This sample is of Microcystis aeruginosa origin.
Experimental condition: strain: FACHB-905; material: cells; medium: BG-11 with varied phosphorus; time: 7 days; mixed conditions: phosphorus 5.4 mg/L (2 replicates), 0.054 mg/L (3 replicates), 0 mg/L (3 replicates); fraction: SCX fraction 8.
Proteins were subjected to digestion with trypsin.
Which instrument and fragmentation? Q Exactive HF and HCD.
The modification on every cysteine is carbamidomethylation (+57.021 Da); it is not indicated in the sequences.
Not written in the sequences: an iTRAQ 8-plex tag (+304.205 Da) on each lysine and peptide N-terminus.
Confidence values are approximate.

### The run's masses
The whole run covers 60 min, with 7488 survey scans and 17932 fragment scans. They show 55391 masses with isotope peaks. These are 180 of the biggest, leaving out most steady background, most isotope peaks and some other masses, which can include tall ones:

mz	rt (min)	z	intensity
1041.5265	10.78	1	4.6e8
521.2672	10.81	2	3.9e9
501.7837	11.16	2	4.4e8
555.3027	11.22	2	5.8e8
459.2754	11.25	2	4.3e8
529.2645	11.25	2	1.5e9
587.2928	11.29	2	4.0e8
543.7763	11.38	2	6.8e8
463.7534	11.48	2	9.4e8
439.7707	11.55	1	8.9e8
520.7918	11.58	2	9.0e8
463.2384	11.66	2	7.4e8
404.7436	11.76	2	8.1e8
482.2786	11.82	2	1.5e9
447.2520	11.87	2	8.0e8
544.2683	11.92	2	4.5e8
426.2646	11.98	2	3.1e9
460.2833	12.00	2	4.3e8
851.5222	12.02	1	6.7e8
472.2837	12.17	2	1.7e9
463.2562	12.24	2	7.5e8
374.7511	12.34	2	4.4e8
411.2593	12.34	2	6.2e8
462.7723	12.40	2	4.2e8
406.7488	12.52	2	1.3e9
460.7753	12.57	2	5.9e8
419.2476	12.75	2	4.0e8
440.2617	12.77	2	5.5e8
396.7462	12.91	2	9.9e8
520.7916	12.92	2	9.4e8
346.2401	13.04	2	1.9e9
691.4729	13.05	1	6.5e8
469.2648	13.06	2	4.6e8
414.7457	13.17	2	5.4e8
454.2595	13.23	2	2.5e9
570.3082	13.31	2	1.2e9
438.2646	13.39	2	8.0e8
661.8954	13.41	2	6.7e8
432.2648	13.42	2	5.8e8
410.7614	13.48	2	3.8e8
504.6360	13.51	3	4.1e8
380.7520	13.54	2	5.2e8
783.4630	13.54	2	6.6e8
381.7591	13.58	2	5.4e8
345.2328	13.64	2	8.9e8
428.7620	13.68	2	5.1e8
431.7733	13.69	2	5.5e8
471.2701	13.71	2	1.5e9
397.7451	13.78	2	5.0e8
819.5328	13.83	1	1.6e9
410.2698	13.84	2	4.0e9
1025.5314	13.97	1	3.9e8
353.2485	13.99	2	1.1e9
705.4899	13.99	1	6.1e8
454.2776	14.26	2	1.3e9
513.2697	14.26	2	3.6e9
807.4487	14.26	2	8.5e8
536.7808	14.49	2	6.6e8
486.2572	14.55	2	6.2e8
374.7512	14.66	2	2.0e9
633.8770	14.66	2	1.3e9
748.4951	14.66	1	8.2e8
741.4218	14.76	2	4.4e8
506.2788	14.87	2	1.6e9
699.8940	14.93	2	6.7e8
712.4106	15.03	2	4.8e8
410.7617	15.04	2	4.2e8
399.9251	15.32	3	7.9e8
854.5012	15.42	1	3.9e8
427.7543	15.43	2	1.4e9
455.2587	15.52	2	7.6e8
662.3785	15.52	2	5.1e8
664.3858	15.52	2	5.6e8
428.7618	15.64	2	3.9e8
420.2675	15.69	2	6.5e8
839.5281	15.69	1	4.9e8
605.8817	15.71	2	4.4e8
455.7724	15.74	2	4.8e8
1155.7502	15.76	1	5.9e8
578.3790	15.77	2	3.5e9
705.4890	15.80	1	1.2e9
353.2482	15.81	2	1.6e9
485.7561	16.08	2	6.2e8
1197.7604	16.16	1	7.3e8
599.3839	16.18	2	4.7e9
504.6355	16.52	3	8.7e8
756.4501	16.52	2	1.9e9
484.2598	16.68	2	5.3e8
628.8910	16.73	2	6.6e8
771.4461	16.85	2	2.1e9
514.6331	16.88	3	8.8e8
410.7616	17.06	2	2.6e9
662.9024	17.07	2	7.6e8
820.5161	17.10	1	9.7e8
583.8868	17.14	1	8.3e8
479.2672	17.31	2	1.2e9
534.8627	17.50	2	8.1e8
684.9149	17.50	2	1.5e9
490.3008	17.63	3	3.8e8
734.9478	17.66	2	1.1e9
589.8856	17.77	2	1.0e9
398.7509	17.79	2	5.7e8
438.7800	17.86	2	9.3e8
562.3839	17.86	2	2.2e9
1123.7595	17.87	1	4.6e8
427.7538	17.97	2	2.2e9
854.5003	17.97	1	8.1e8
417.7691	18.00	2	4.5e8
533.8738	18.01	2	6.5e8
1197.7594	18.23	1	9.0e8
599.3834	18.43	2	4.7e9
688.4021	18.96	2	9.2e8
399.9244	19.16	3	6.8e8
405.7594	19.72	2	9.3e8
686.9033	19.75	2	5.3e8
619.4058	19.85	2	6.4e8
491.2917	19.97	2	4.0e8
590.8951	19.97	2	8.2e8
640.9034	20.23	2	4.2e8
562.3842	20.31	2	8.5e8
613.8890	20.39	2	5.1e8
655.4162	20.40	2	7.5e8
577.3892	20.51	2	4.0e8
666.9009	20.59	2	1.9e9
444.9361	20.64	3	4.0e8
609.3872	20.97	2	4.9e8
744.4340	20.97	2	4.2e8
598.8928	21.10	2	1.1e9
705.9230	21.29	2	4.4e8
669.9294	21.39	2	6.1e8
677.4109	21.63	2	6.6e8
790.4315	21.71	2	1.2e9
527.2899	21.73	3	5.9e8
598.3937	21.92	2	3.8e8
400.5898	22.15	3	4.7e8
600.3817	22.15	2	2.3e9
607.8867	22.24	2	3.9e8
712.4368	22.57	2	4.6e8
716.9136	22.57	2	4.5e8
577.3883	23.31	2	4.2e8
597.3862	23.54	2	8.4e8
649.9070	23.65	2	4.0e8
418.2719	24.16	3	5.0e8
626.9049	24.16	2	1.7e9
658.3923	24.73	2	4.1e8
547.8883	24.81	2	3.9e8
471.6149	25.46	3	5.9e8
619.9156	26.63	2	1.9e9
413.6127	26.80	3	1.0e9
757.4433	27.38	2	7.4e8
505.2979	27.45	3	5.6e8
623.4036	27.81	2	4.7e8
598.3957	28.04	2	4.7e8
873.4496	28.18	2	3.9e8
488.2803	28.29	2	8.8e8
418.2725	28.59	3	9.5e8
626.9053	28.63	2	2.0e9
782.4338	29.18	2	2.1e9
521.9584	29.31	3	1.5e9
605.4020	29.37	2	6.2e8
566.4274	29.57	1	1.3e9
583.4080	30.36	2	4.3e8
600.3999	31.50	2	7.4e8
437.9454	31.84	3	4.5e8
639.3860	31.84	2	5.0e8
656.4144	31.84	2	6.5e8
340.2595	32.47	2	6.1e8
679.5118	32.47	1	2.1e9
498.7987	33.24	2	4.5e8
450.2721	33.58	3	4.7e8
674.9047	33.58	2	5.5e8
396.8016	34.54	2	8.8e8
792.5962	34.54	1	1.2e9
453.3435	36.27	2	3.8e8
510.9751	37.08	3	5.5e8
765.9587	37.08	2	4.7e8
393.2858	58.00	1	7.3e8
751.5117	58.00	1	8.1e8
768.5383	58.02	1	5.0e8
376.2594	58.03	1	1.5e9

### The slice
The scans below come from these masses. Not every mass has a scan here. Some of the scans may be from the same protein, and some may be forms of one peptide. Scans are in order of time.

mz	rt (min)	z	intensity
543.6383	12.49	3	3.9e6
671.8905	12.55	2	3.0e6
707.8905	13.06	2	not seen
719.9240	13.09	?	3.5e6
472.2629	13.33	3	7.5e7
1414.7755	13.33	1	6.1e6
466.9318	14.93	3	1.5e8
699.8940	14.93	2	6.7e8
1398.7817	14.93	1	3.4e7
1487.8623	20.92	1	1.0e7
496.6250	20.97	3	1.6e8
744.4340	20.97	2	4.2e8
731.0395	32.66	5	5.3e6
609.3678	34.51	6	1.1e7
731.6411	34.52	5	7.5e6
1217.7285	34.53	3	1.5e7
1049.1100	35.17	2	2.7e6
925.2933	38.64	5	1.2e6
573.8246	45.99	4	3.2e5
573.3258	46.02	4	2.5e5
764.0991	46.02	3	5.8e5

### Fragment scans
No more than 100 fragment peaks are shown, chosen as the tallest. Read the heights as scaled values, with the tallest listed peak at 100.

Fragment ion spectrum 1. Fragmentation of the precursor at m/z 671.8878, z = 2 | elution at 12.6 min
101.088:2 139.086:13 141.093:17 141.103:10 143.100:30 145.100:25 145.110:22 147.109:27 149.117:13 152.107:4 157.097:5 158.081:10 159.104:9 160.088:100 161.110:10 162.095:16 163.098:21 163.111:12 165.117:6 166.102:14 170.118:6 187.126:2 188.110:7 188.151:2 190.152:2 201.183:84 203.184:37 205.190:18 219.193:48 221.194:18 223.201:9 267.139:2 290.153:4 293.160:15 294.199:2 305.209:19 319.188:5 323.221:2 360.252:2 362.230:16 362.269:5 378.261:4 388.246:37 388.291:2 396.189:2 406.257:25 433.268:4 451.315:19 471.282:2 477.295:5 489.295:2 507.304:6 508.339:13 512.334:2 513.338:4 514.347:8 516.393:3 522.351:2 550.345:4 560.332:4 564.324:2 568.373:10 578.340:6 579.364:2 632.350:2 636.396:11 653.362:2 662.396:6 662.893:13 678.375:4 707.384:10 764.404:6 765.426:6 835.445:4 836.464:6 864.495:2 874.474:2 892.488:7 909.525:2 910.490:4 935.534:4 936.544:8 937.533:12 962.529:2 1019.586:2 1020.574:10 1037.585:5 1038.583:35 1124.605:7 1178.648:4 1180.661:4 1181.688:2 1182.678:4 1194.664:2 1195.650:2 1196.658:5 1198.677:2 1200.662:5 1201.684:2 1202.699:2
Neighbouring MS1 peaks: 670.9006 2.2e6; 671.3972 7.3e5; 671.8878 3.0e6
Labelled peaks: y1 +K 451.315; y2 +G 508.339; y3 +A 579.364; y4 +G 636.396; y5 +E 765.426; y6 +A 836.464; y7 +T 937.533; b1 +T 406.257; b2 +T 507.304; b3 +A 578.340; b4 +E 707.384; b5 +G 764.404; b6 +A 835.445; b2-H2O 489.295; b3-H2O 560.332; a1 378.261; a3 550.345; prec-H2O^2+ 662.893; cleaved tag 305.209
Rank 1: TTAEGAGK (0.90)

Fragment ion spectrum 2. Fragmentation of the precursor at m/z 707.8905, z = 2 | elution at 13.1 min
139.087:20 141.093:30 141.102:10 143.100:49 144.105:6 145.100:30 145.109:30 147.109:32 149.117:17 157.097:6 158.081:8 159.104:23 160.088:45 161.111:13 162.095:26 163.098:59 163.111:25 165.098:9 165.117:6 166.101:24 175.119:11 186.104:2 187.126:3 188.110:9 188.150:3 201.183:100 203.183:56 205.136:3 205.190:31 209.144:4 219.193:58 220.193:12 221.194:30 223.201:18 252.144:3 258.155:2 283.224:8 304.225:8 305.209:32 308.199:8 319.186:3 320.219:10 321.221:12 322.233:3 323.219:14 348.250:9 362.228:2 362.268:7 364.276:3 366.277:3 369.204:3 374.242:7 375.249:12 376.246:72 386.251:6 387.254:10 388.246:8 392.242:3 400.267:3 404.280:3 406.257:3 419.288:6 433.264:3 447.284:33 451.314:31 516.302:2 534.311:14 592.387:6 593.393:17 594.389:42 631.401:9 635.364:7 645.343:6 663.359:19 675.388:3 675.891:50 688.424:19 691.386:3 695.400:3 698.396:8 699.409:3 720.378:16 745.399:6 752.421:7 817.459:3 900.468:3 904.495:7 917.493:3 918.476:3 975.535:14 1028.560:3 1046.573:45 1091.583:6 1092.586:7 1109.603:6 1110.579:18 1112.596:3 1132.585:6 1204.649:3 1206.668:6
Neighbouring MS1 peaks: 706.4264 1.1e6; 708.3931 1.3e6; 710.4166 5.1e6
Labelled peaks: y1 +K 451.314; y3 +PM[+15.9949] 695.400; y4 +G 752.421; b1 +A 376.246; b2 +A 447.284; b3 +S 534.311; b4 +E 663.359; b5 +G 720.378; y3-CH4SO 631.401; y4-CH4SO 688.424; y6-CH4SO 904.495; y7-CH4SO 975.535; b3-H2O 516.302; b4-H2O 645.343; b7-CH4SO 900.468; a1 348.250; a2 419.288; a4 635.364; prec-CH4SO^2+ 675.891; cleaved tag 305.209
Rank 1: AASEGPM[+15.9949]K (0.90)

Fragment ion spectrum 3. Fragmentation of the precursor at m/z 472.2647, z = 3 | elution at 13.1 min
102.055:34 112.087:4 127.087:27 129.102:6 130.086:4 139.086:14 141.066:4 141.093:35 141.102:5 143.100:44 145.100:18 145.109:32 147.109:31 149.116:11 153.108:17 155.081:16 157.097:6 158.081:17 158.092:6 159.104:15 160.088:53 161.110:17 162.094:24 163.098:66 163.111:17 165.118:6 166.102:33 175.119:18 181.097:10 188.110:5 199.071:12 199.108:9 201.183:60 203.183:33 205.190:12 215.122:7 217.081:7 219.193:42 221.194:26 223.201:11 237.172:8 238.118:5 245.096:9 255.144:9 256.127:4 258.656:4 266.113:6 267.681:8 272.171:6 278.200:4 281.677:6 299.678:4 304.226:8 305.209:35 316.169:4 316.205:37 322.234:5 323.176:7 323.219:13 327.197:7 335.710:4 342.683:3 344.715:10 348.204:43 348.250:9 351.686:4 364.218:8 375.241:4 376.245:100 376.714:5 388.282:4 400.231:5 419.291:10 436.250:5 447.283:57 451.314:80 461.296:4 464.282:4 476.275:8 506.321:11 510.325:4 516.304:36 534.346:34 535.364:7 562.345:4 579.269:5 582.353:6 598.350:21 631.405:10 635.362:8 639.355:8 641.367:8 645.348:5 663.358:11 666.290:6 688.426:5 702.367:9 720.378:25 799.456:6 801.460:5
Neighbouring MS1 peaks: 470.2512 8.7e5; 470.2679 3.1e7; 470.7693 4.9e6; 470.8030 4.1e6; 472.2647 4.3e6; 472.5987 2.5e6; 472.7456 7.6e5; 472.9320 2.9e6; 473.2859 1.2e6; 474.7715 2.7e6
The same neutral mass as scan 2, in a different charge state and at about the same time. The peaks in common include scan 2's b1, b2, b4, b5 and y1.
Labelled peaks: y1 +K 451.314; y2 +M[+15.9949] 598.350; y2^2+ 299.678; y3^2+ +P 348.204; y4^2+ +G 376.714; b1 +A 376.245; b2 +A 447.283; b4 +SE 663.358; b5 +G 720.378; y2-CH4SO^2+ 267.681; y3-CH4SO 631.405; y3-CH4SO^2+ 316.205; y4-CH4SO 688.426; y4-CH4SO^2+ 344.715; b3-H2O 516.304; b4-H2O 645.348; b5-H2O 702.367; a1 348.250; a2 419.291; a3 506.321; a4 635.362; E immonium 102.055; cleaved tag 305.209
Rank 1: AASEGPM[+15.9949]K (0.99)

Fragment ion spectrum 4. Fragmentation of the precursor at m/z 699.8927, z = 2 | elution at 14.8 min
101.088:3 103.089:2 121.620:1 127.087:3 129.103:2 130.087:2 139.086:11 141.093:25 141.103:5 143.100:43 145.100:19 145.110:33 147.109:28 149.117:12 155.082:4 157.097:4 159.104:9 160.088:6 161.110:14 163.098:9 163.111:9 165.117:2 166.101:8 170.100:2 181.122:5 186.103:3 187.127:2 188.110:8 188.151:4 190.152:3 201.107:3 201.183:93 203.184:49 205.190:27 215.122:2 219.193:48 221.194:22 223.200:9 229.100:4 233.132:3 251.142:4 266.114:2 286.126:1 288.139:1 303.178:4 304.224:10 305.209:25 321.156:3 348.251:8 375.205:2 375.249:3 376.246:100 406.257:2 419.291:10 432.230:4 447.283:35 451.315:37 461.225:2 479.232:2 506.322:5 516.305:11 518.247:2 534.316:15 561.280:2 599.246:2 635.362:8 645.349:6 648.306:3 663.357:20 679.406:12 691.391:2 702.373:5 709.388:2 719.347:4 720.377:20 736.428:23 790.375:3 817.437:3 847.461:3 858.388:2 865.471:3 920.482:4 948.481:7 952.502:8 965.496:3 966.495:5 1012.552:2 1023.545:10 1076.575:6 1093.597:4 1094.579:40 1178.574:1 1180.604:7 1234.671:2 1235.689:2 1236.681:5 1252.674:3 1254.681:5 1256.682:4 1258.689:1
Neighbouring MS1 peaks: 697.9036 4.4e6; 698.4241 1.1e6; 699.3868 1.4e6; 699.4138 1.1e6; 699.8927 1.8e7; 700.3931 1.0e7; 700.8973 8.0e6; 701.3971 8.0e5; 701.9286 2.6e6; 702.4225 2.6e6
Against scan 2, this peptide measures about 16.00 Da lighter. Recurring here: scan 2's b1, b2, b3, b4, b5 and y1. Shifted by that mass: that scan's y3 to 679.406, y4 to 736.428.
Labelled peaks: y1 +K 451.315; y3 +PM 679.406; y4 +G 736.428; y5 +E 865.471; y6 +S 952.502; y7 +A 1023.545; b1 +A 376.246; b2 +A 447.283; b3 +S 534.316; b4 +E 663.357; b5 +G 720.377; b6 +P 817.437; b7 +M 948.481; y5-H2O 847.461; b3-H2O 516.305; b4-H2O 645.349; b5-H2O 702.373; a1 348.251; a2 419.291; a3 506.322; a4 635.362; cleaved tag 305.209
Rank 1: AASEGPMK (0.99)

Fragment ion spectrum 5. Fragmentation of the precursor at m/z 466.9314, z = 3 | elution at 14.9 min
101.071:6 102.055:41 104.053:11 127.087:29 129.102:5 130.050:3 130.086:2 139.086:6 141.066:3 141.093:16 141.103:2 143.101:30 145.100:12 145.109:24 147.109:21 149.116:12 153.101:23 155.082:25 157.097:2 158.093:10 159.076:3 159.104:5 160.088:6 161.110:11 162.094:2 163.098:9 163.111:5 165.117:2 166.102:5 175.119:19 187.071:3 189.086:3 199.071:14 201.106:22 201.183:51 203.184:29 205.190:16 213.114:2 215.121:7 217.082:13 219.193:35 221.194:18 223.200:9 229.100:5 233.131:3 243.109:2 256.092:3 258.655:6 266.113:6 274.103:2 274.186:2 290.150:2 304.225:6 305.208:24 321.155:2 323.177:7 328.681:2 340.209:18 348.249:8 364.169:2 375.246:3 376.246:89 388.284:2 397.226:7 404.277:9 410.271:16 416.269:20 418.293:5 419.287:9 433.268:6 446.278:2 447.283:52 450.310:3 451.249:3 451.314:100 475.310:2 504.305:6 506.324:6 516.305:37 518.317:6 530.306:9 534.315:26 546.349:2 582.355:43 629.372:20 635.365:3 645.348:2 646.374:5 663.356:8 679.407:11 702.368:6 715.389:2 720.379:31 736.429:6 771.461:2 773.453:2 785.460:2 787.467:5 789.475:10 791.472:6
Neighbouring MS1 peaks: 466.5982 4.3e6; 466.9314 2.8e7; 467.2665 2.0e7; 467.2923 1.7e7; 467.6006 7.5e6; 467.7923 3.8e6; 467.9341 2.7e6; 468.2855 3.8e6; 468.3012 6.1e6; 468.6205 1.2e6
The same neutral mass as scan 4, at another charge and at about the same time. Shared peaks include that scan's b1, b2, b3, b4, b5, y1, y3 and y4.
Labelled peaks: y1 +K 451.314; y2 +M 582.355; y3 +P 679.407; y3^2+ 340.209; y4 +G 736.429; b1 +A 376.246; b2 +A 447.283; b3 +S 534.315; b4 +E 663.356; b5 +G 720.379; b3-H2O 516.305; b4-H2O 645.348; b5-H2O 702.368; a1 348.249; a2 419.287; a3 506.324; a4 635.365; internal SEG-H2O 256.092; internal SEG 274.103; E immonium 102.055; M immonium 104.053; cleaved tag 305.208
Rank 1: AASEGPMK (0.99)

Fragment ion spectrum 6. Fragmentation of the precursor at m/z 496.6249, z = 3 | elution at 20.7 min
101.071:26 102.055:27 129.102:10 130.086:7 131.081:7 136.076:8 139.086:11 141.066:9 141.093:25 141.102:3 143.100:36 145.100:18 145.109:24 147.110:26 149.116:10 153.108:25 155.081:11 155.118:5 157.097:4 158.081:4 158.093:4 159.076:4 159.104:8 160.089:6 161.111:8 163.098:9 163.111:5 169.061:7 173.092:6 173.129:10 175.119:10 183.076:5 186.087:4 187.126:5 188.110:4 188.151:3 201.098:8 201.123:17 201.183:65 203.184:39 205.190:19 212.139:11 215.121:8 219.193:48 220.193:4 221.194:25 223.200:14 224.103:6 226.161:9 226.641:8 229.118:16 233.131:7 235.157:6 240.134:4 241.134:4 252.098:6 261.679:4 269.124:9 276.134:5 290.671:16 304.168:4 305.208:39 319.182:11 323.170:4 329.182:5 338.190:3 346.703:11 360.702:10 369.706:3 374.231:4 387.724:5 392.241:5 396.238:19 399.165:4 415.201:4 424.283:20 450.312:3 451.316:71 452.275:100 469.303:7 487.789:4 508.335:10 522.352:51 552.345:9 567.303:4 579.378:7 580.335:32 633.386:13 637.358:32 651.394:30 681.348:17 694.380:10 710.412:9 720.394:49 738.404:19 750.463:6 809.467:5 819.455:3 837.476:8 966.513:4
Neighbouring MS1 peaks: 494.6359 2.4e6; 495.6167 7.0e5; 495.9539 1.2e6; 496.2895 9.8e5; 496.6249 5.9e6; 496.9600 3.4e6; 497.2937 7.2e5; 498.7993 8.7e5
Labelled peaks: y1 +K 451.316; y1^2+ 226.161; y2 +A 522.352; y2^2+ 261.679; y3 +E 651.394; y4 +V 750.463; b1 +F 452.275; b2 +Q 580.335; b3 +G 637.358; b4 +T 738.404; b5 +V 837.476; b6 +E 966.513; y3-H2O 633.386; b4-H2O 720.394; b5-H2O 819.455; a1 424.283; a2 552.345; a4 710.412; Q immonium 101.071; E immonium 102.055; cleaved tag 305.208
Rank 1: FQGTVEAK (0.99)

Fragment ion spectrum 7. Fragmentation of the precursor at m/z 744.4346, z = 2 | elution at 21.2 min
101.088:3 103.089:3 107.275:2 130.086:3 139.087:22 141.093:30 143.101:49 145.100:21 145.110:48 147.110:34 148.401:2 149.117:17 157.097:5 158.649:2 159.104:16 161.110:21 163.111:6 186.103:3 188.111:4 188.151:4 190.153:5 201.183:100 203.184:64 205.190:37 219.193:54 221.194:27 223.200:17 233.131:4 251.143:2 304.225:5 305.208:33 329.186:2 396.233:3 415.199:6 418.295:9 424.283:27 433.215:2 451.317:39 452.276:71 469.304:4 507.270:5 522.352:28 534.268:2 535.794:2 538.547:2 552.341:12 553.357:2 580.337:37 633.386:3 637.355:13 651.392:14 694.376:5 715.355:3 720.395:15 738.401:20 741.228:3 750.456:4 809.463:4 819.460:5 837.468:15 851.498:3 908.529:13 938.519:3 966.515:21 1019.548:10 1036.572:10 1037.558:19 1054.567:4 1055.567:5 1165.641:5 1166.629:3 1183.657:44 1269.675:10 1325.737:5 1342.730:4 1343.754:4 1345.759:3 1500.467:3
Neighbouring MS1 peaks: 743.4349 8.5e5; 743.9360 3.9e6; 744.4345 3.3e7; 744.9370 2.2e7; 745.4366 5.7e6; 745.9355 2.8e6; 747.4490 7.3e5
The same neutral mass as scan 6, at another charge and at about the same time. Shared peaks include scan 6's b3, b4, b5, b6, y1, y2, y3 and y4.
Labelled peaks: y1 +K 451.317; y2 +A 522.352; y3 +E 651.392; y4 +V 750.456; y5 +T 851.498; y6 +G 908.529; y7 +Q 1036.572; b1 +F 452.276; b2 +Q 580.337; b3 +G 637.355; b4 +T 738.401; b5 +V 837.468; b6 +E 966.515; b7 +A 1037.558; y3-H2O 633.386; b4-H2O 720.395; b5-H2O 819.460; b7-H2O 1019.548; a1 424.283; a2 552.341; a6 938.519; cleaved tag 305.208
Rank 1: FQGTVEAK (0.99)

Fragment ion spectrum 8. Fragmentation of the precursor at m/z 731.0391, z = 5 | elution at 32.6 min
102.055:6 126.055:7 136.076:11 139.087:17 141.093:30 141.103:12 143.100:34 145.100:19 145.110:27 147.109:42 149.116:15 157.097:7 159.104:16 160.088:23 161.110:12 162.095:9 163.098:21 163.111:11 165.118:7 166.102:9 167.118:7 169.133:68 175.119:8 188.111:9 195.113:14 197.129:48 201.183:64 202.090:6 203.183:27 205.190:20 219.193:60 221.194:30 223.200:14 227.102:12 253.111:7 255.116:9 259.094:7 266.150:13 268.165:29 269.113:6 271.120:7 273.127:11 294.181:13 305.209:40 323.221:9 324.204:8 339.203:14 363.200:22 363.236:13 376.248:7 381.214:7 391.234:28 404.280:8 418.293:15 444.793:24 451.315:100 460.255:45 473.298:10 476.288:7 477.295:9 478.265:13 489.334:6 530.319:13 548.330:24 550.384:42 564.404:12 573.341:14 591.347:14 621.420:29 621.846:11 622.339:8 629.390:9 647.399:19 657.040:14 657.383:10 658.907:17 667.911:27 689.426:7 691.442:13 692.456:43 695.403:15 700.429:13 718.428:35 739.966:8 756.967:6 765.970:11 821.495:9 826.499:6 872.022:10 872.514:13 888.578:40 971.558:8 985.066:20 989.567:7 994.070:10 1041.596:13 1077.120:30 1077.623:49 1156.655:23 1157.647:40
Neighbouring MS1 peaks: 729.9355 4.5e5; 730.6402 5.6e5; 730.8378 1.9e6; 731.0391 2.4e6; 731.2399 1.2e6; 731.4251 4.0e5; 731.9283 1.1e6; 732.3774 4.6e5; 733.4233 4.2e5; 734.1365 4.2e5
Labelled peaks: y1 +K 451.315; y2 +V 550.384; y3 +A 621.420; y4 +A 692.456; y6 +PV 888.578; y6^2+ 444.793; y11^2+ 691.442; y12^2+ +P 739.966; b2 +TA 477.295; E immonium 102.055; cleaved tag 305.209
Rank 1: TATAAPSKPVETPEIAPPPVSIPVAAVK (0.90)

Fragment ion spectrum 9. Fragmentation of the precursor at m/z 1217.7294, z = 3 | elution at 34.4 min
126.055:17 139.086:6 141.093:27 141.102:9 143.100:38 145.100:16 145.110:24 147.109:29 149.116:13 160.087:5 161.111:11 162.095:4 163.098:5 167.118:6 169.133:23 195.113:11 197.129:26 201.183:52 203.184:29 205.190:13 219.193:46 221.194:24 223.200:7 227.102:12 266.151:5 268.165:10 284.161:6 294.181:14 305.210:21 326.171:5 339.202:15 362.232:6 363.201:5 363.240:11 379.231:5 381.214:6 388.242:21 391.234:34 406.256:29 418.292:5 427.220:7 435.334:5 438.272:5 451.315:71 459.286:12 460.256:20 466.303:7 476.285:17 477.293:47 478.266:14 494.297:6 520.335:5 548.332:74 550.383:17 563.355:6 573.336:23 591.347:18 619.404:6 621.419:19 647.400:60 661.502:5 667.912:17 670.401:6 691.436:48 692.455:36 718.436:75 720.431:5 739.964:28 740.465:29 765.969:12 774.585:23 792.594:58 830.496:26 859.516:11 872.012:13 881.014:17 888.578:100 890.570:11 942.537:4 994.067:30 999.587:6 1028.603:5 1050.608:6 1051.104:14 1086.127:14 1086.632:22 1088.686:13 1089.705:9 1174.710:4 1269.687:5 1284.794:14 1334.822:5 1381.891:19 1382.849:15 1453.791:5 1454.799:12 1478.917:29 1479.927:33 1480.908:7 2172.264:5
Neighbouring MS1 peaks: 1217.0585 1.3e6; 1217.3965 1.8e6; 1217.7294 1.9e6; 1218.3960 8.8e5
The same neutral mass as scan 8, in a different charge state, but 2 min later. Recurring here: scan 8's b2, y1, y2, y3, y4, y6, y11^2+ and y12^2+.
Labelled peaks: y1 +K 451.315; y2 +V 550.383; y3 +A 621.419; y4 +A 692.455; y6 +PV 888.578; y8 +SI 1088.686; y10 +PV 1284.794; y11^2+ +P 691.436; y12 +P 1478.917; y12^2+ 739.964; b1 +T 406.256; b2 +A 477.293; y18-H2O^2+ 1051.104; b2-H2O 459.286; internal PVA 268.165; internal PVS 284.161; internal PPV 294.181; internal PVE 326.171; internal PVAA 339.202; internal APPP 363.201; internal IAPP 379.231; internal PPPV 391.234; internal PVAAV 438.272; internal PPPVS 478.266; internal PPVSI 494.297; internal PPPVSI 591.347; cleaved tag 305.210; y12^2+ isotope 740.465; y12 isotope 1479.927
Rank 1: TATAAPSKPVETPEIAPPPVSIPVAAVK (0.90)

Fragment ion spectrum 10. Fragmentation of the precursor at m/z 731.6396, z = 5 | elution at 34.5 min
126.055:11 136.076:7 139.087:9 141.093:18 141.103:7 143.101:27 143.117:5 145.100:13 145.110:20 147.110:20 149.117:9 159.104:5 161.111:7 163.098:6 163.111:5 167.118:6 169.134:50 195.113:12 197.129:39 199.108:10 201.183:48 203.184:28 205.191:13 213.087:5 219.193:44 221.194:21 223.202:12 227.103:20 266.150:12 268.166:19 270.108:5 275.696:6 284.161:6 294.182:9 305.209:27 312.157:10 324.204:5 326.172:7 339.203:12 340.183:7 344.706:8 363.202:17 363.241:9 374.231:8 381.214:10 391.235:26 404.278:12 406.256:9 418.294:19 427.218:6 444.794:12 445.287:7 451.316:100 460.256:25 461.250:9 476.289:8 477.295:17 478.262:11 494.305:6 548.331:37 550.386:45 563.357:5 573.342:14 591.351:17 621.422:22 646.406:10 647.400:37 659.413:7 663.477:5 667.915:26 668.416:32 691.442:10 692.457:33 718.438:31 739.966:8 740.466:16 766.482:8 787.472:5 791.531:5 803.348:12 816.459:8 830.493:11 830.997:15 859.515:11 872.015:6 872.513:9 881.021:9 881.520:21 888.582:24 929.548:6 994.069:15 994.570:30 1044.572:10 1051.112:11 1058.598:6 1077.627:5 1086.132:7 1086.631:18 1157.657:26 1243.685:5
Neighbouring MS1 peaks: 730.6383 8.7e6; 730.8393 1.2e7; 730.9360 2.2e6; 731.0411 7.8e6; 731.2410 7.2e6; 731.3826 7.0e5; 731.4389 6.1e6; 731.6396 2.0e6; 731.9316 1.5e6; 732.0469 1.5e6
Labelled peaks: y1 +K 451.316; y2 +V 550.386; y2^2+ 275.696; y3 +A 621.422; y4 +A 692.457; y5 +V 791.531; y6 +P 888.582; y6^2+ 444.794; y11^2+ 691.442; y12^2+ +P 739.966; b1 +T 406.256; b2 +A 477.295; y13-H2O^2+ 766.482; y18-H2O^2+ 1051.112; cleaved tag 305.209; y12^2+ isotope 740.466
Rank 1: TATAAPSKPVETPEIAPPPVSIPVAAVK with an M+3 precursor (0.90)

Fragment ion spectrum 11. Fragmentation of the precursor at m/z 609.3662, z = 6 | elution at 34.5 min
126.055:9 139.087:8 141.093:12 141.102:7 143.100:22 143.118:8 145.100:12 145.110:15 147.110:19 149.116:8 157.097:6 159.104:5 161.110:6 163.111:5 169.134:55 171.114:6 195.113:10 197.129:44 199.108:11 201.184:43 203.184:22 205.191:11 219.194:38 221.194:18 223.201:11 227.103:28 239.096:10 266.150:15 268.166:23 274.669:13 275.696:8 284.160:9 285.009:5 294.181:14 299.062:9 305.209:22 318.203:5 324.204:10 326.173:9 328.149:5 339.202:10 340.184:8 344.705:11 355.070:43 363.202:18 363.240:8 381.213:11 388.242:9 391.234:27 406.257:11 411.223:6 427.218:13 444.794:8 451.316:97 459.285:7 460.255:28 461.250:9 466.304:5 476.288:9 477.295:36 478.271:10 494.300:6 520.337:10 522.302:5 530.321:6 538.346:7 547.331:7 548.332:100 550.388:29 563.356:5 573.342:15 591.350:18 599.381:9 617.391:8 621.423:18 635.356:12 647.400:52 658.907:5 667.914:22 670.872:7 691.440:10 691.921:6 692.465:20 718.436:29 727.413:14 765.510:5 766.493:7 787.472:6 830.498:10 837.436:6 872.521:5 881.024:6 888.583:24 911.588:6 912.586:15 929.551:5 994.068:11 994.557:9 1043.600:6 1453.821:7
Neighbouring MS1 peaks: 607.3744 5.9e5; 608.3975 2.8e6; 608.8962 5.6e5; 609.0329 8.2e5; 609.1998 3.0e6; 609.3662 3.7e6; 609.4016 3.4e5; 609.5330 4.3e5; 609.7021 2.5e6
The same neutral mass as scan 8, in a different charge state, but 2 min later. The peaks in common include scan 8's b2, y1, y2, y3, y4, y6, y6^2+ and y11^2+.
Labelled peaks: y1 +K 451.316; y2 +V 550.388; y2^2+ 275.696; y3 +A 621.423; y4 +A 692.465; y6 +PV 888.583; y6^2+ 444.794; y11^2+ 691.440; b1 +T 406.257; b2 +A 477.295; b2-H2O 459.285
Rank 1: TATAAPSKPVETPEIAPPPVSIPVAAVK (0.85) or none of these (0.15)

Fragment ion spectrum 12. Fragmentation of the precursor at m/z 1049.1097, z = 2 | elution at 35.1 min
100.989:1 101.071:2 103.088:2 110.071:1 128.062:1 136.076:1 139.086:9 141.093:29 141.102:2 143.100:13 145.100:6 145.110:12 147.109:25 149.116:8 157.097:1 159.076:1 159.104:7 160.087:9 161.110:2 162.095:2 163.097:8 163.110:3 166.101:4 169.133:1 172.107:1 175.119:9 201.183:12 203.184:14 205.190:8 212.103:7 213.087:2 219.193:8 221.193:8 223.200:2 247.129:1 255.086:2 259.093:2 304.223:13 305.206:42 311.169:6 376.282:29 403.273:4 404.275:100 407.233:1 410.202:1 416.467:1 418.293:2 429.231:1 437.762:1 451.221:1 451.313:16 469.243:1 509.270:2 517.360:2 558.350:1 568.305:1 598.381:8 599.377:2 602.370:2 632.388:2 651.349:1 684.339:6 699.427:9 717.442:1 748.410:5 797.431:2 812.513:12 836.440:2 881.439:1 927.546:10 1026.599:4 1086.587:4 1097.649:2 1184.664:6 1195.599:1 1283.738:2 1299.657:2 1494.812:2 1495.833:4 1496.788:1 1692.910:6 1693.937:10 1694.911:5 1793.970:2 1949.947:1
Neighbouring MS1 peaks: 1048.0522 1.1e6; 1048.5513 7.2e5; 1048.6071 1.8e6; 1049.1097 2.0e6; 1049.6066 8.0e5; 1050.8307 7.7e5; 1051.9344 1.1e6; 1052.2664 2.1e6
Labelled peaks: y1 +K 451.313; y2 +F 598.381; y4 +LT 812.513; y5 +D 927.546; y6 +V 1026.599; y7 +A 1097.649; y8 +S 1184.664; y9 +V 1283.738; y11 +PN[+0.9840] 1495.833; y11^2+ 748.410; y13 +PT 1693.937; b1 +V 404.275; b3 +PT 602.370; b4 +P 699.427; b5-NH3 797.431; a1 376.282; internal VDLT 429.231
Rank 1: VPTPN[+0.9840]VSAVDLTFK (0.50) or VPTPNVSAVDLTFK with an M+1 precursor (0.40)
Deamidation and a 13C precursor both add about 1 Da.

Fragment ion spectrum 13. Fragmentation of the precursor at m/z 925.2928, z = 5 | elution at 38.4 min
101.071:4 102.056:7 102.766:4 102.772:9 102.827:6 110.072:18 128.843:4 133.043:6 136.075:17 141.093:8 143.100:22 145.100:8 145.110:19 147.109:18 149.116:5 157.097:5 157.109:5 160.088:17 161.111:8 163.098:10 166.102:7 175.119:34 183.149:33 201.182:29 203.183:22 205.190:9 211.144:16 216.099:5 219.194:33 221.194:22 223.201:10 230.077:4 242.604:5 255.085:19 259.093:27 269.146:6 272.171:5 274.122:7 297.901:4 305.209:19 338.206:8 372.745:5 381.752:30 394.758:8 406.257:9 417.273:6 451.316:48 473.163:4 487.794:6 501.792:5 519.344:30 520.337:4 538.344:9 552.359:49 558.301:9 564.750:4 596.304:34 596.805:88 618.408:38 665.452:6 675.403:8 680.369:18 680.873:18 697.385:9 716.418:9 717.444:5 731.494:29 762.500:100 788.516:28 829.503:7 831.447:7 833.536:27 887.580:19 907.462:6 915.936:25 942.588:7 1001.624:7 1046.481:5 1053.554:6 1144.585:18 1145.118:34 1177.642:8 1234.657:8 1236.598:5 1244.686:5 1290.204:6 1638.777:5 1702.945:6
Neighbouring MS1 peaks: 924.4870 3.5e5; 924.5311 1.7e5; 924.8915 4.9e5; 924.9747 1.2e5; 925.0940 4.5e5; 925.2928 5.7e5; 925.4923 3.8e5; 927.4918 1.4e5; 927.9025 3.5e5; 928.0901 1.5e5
Labelled peaks: y1 +K 451.316; y2 +T 552.359; y3 +I 665.452; y4 +P 762.500; y4^2+ 381.752; y5 +A 833.536; y5^2+ 417.273; b1 +T 406.257; b2 +I 519.344; b3 +V 618.408; b4 +L 731.494; b5 +G 788.516; b6 +V 887.580; b7 +N 1001.624; b18^2+ 1290.204; y4-H2O^2+ 372.745; internal NDNE 473.163; internal DPAK 716.418; internal PAKDL 829.503; internal PAKDLI 942.588; E immonium 102.056; C(cam) immonium 133.043; Y immonium 136.075; cleaved tag 305.209
Rank 1: TIVLGVNDNEYDPAKDLIVSNASCTTNCLAPITK with an M+3 precursor (0.55) or TIVLGVNDNEYDPAKDLIVSN[+0.9840]ASCTTNCLAPITK with an M+2 precursor (0.20) or TIVLGVNDNEYDPAKDLIVSNASCTTN[+0.9840]CLAPITK with an M+2 precursor (0.15)
Deamidation and a 13C precursor both add about 1 Da.

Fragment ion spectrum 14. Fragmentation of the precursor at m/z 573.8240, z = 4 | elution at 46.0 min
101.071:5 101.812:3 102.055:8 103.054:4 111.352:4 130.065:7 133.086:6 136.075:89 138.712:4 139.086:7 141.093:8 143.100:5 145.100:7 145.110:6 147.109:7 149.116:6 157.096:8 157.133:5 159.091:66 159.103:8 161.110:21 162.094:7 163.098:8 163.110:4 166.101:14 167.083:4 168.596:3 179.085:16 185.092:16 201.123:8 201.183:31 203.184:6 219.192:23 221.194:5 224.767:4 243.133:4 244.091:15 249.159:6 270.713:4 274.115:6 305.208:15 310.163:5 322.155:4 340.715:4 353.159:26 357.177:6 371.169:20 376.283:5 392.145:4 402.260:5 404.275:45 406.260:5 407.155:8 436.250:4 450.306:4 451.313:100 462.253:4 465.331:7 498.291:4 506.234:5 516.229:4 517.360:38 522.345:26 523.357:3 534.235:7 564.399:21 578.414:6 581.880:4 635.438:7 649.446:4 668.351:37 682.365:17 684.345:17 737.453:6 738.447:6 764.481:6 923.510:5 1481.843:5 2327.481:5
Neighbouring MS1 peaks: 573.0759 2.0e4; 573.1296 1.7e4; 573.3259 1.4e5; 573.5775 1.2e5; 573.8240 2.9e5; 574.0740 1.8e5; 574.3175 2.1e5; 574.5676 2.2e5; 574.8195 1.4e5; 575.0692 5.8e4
Labelled peaks: y1 +K 451.313; y2 +A 522.345; y3 +L 635.438; b1 +V 404.275; b2 +I 517.360; b4 +YG 737.453; b6 +AD 923.510; a1 376.283; internal GAD 244.091; internal YGAD 407.155; Q immonium 101.071; Y immonium 136.075; cleaved tag 305.208
Rank 1: VIYGADAASFLQDLAK with an M+2 precursor (0.50) or VIYGADAASFLQ[+0.9840]DLAK with an M+1 precursor (0.35) or none of these (0.15)
Deamidation and a 13C precursor both add about 1 Da.

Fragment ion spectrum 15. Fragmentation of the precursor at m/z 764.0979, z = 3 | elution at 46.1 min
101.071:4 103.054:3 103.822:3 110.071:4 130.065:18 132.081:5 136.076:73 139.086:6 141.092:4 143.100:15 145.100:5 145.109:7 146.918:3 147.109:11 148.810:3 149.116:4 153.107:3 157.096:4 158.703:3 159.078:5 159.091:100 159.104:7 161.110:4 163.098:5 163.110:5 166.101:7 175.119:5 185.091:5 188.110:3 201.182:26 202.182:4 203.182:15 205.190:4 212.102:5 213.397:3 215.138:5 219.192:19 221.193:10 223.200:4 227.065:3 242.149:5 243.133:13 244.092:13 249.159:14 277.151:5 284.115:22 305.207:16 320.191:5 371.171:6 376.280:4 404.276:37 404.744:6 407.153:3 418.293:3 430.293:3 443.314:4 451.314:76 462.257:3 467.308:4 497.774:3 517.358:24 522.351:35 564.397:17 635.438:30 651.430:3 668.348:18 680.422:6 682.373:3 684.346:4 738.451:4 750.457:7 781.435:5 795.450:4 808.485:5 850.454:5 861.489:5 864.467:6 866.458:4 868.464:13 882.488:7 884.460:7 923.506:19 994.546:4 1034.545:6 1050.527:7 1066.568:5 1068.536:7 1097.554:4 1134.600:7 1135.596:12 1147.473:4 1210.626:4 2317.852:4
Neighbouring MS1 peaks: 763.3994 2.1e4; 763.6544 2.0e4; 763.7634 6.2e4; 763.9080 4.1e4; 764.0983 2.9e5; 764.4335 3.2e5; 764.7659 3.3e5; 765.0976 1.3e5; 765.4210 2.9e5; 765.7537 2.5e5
Labelled peaks: y1 +K 451.314; y2 +A 522.351; y3 +L 635.438; y4 +D 750.457; b1 +V 404.276; b2 +I 517.358; b3 +Y 680.422; b5 +GA 808.485; b6 +D 923.506; b7 +A 994.546; y5-NH3 861.489; b9-H2O 1134.600; a1 376.280; internal GAD 244.092; internal YGAD 407.153; Q immonium 101.071; Y immonium 136.076
Rank 1: VIYGADAASFLQDLAK (0.99)

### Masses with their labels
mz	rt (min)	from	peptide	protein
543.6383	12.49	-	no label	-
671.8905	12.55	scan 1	TTAEGAGK	Glyceraldehyde-3-phosphate dehydrogenase (B0JMM6)
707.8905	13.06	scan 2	AASEGPM[+15.9949]K	Glyceraldehyde-3-phosphate dehydrogenase (B0JMM6)
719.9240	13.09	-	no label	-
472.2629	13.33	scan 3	AASEGPM[+15.9949]K	Glyceraldehyde-3-phosphate dehydrogenase (B0JMM6)
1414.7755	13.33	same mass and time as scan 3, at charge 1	AASEGPM[+15.9949]K	Glyceraldehyde-3-phosphate dehydrogenase (B0JMM6)
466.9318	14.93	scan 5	AASEGPMK	Glyceraldehyde-3-phosphate dehydrogenase (B0JMM6)
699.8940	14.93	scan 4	AASEGPMK	Glyceraldehyde-3-phosphate dehydrogenase (B0JMM6)
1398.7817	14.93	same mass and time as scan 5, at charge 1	AASEGPMK	Glyceraldehyde-3-phosphate dehydrogenase (B0JMM6)
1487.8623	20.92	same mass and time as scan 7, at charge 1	FQGTVEAK	Glyceraldehyde-3-phosphate dehydrogenase (B0JMM6)
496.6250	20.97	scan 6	FQGTVEAK	Glyceraldehyde-3-phosphate dehydrogenase (B0JMM6)
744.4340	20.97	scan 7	FQGTVEAK	Glyceraldehyde-3-phosphate dehydrogenase (B0JMM6)
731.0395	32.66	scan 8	TATAAPSKPVETPEIAPPPVSIPVAAVK	Dihydrolipoamide acetyltransferase component of pyruvate dehydrogenase complex (B0JJ78)
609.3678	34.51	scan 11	TATAAPSKPVETPEIAPPPVSIPVAAVK	Dihydrolipoamide acetyltransferase component of pyruvate dehydrogenase complex (B0JJ78)
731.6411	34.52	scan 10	TATAAPSKPVETPEIAPPPVSIPVAAVK with an M+3 precursor	Dihydrolipoamide acetyltransferase component of pyruvate dehydrogenase complex (B0JJ78)
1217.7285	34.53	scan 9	TATAAPSKPVETPEIAPPPVSIPVAAVK	Dihydrolipoamide acetyltransferase component of pyruvate dehydrogenase complex (B0JJ78)
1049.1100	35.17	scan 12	VPTPN[+0.9840]VSAVDLTFK (uncertain)	Glyceraldehyde-3-phosphate dehydrogenase (B0JMM6)
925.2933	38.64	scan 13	TIVLGVNDNEYDPAKDLIVSNASCTTNCLAPITK with an M+3 precursor (uncertain)	Glyceraldehyde-3-phosphate dehydrogenase (B0JMM6)
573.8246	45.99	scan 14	VIYGADAASFLQDLAK with an M+2 precursor (uncertain)	Dihydrolipoamide acetyltransferase component of pyruvate dehydrogenase complex (B0JJ78)
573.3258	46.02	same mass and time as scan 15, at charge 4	VIYGADAASFLQDLAK	Dihydrolipoamide acetyltransferase component of pyruvate dehydrogenase complex (B0JJ78)
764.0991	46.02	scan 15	VIYGADAASFLQDLAK	Dihydrolipoamide acetyltransferase component of pyruvate dehydrogenase complex (B0JJ78)

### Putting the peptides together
- Scans 1, 2, 3, 4, 5, 6, 7, 12 and 13: 5 peptides of Glyceraldehyde-3-phosphate dehydrogenase (MAE_34890, B0JMM6). These scans cover residues 55-62, 102-109, 132-165, 238-251 and 267-274 of its 344 residues.
- Scans 8, 9, 10, 11, 14 and 15: 2 peptides of Dihydrolipoamide acetyltransferase component of pyruvate dehydrogenase complex (MAE_59640, B0JJ78). These scans cover residues 92-119 and 393-408 of its 419 residues.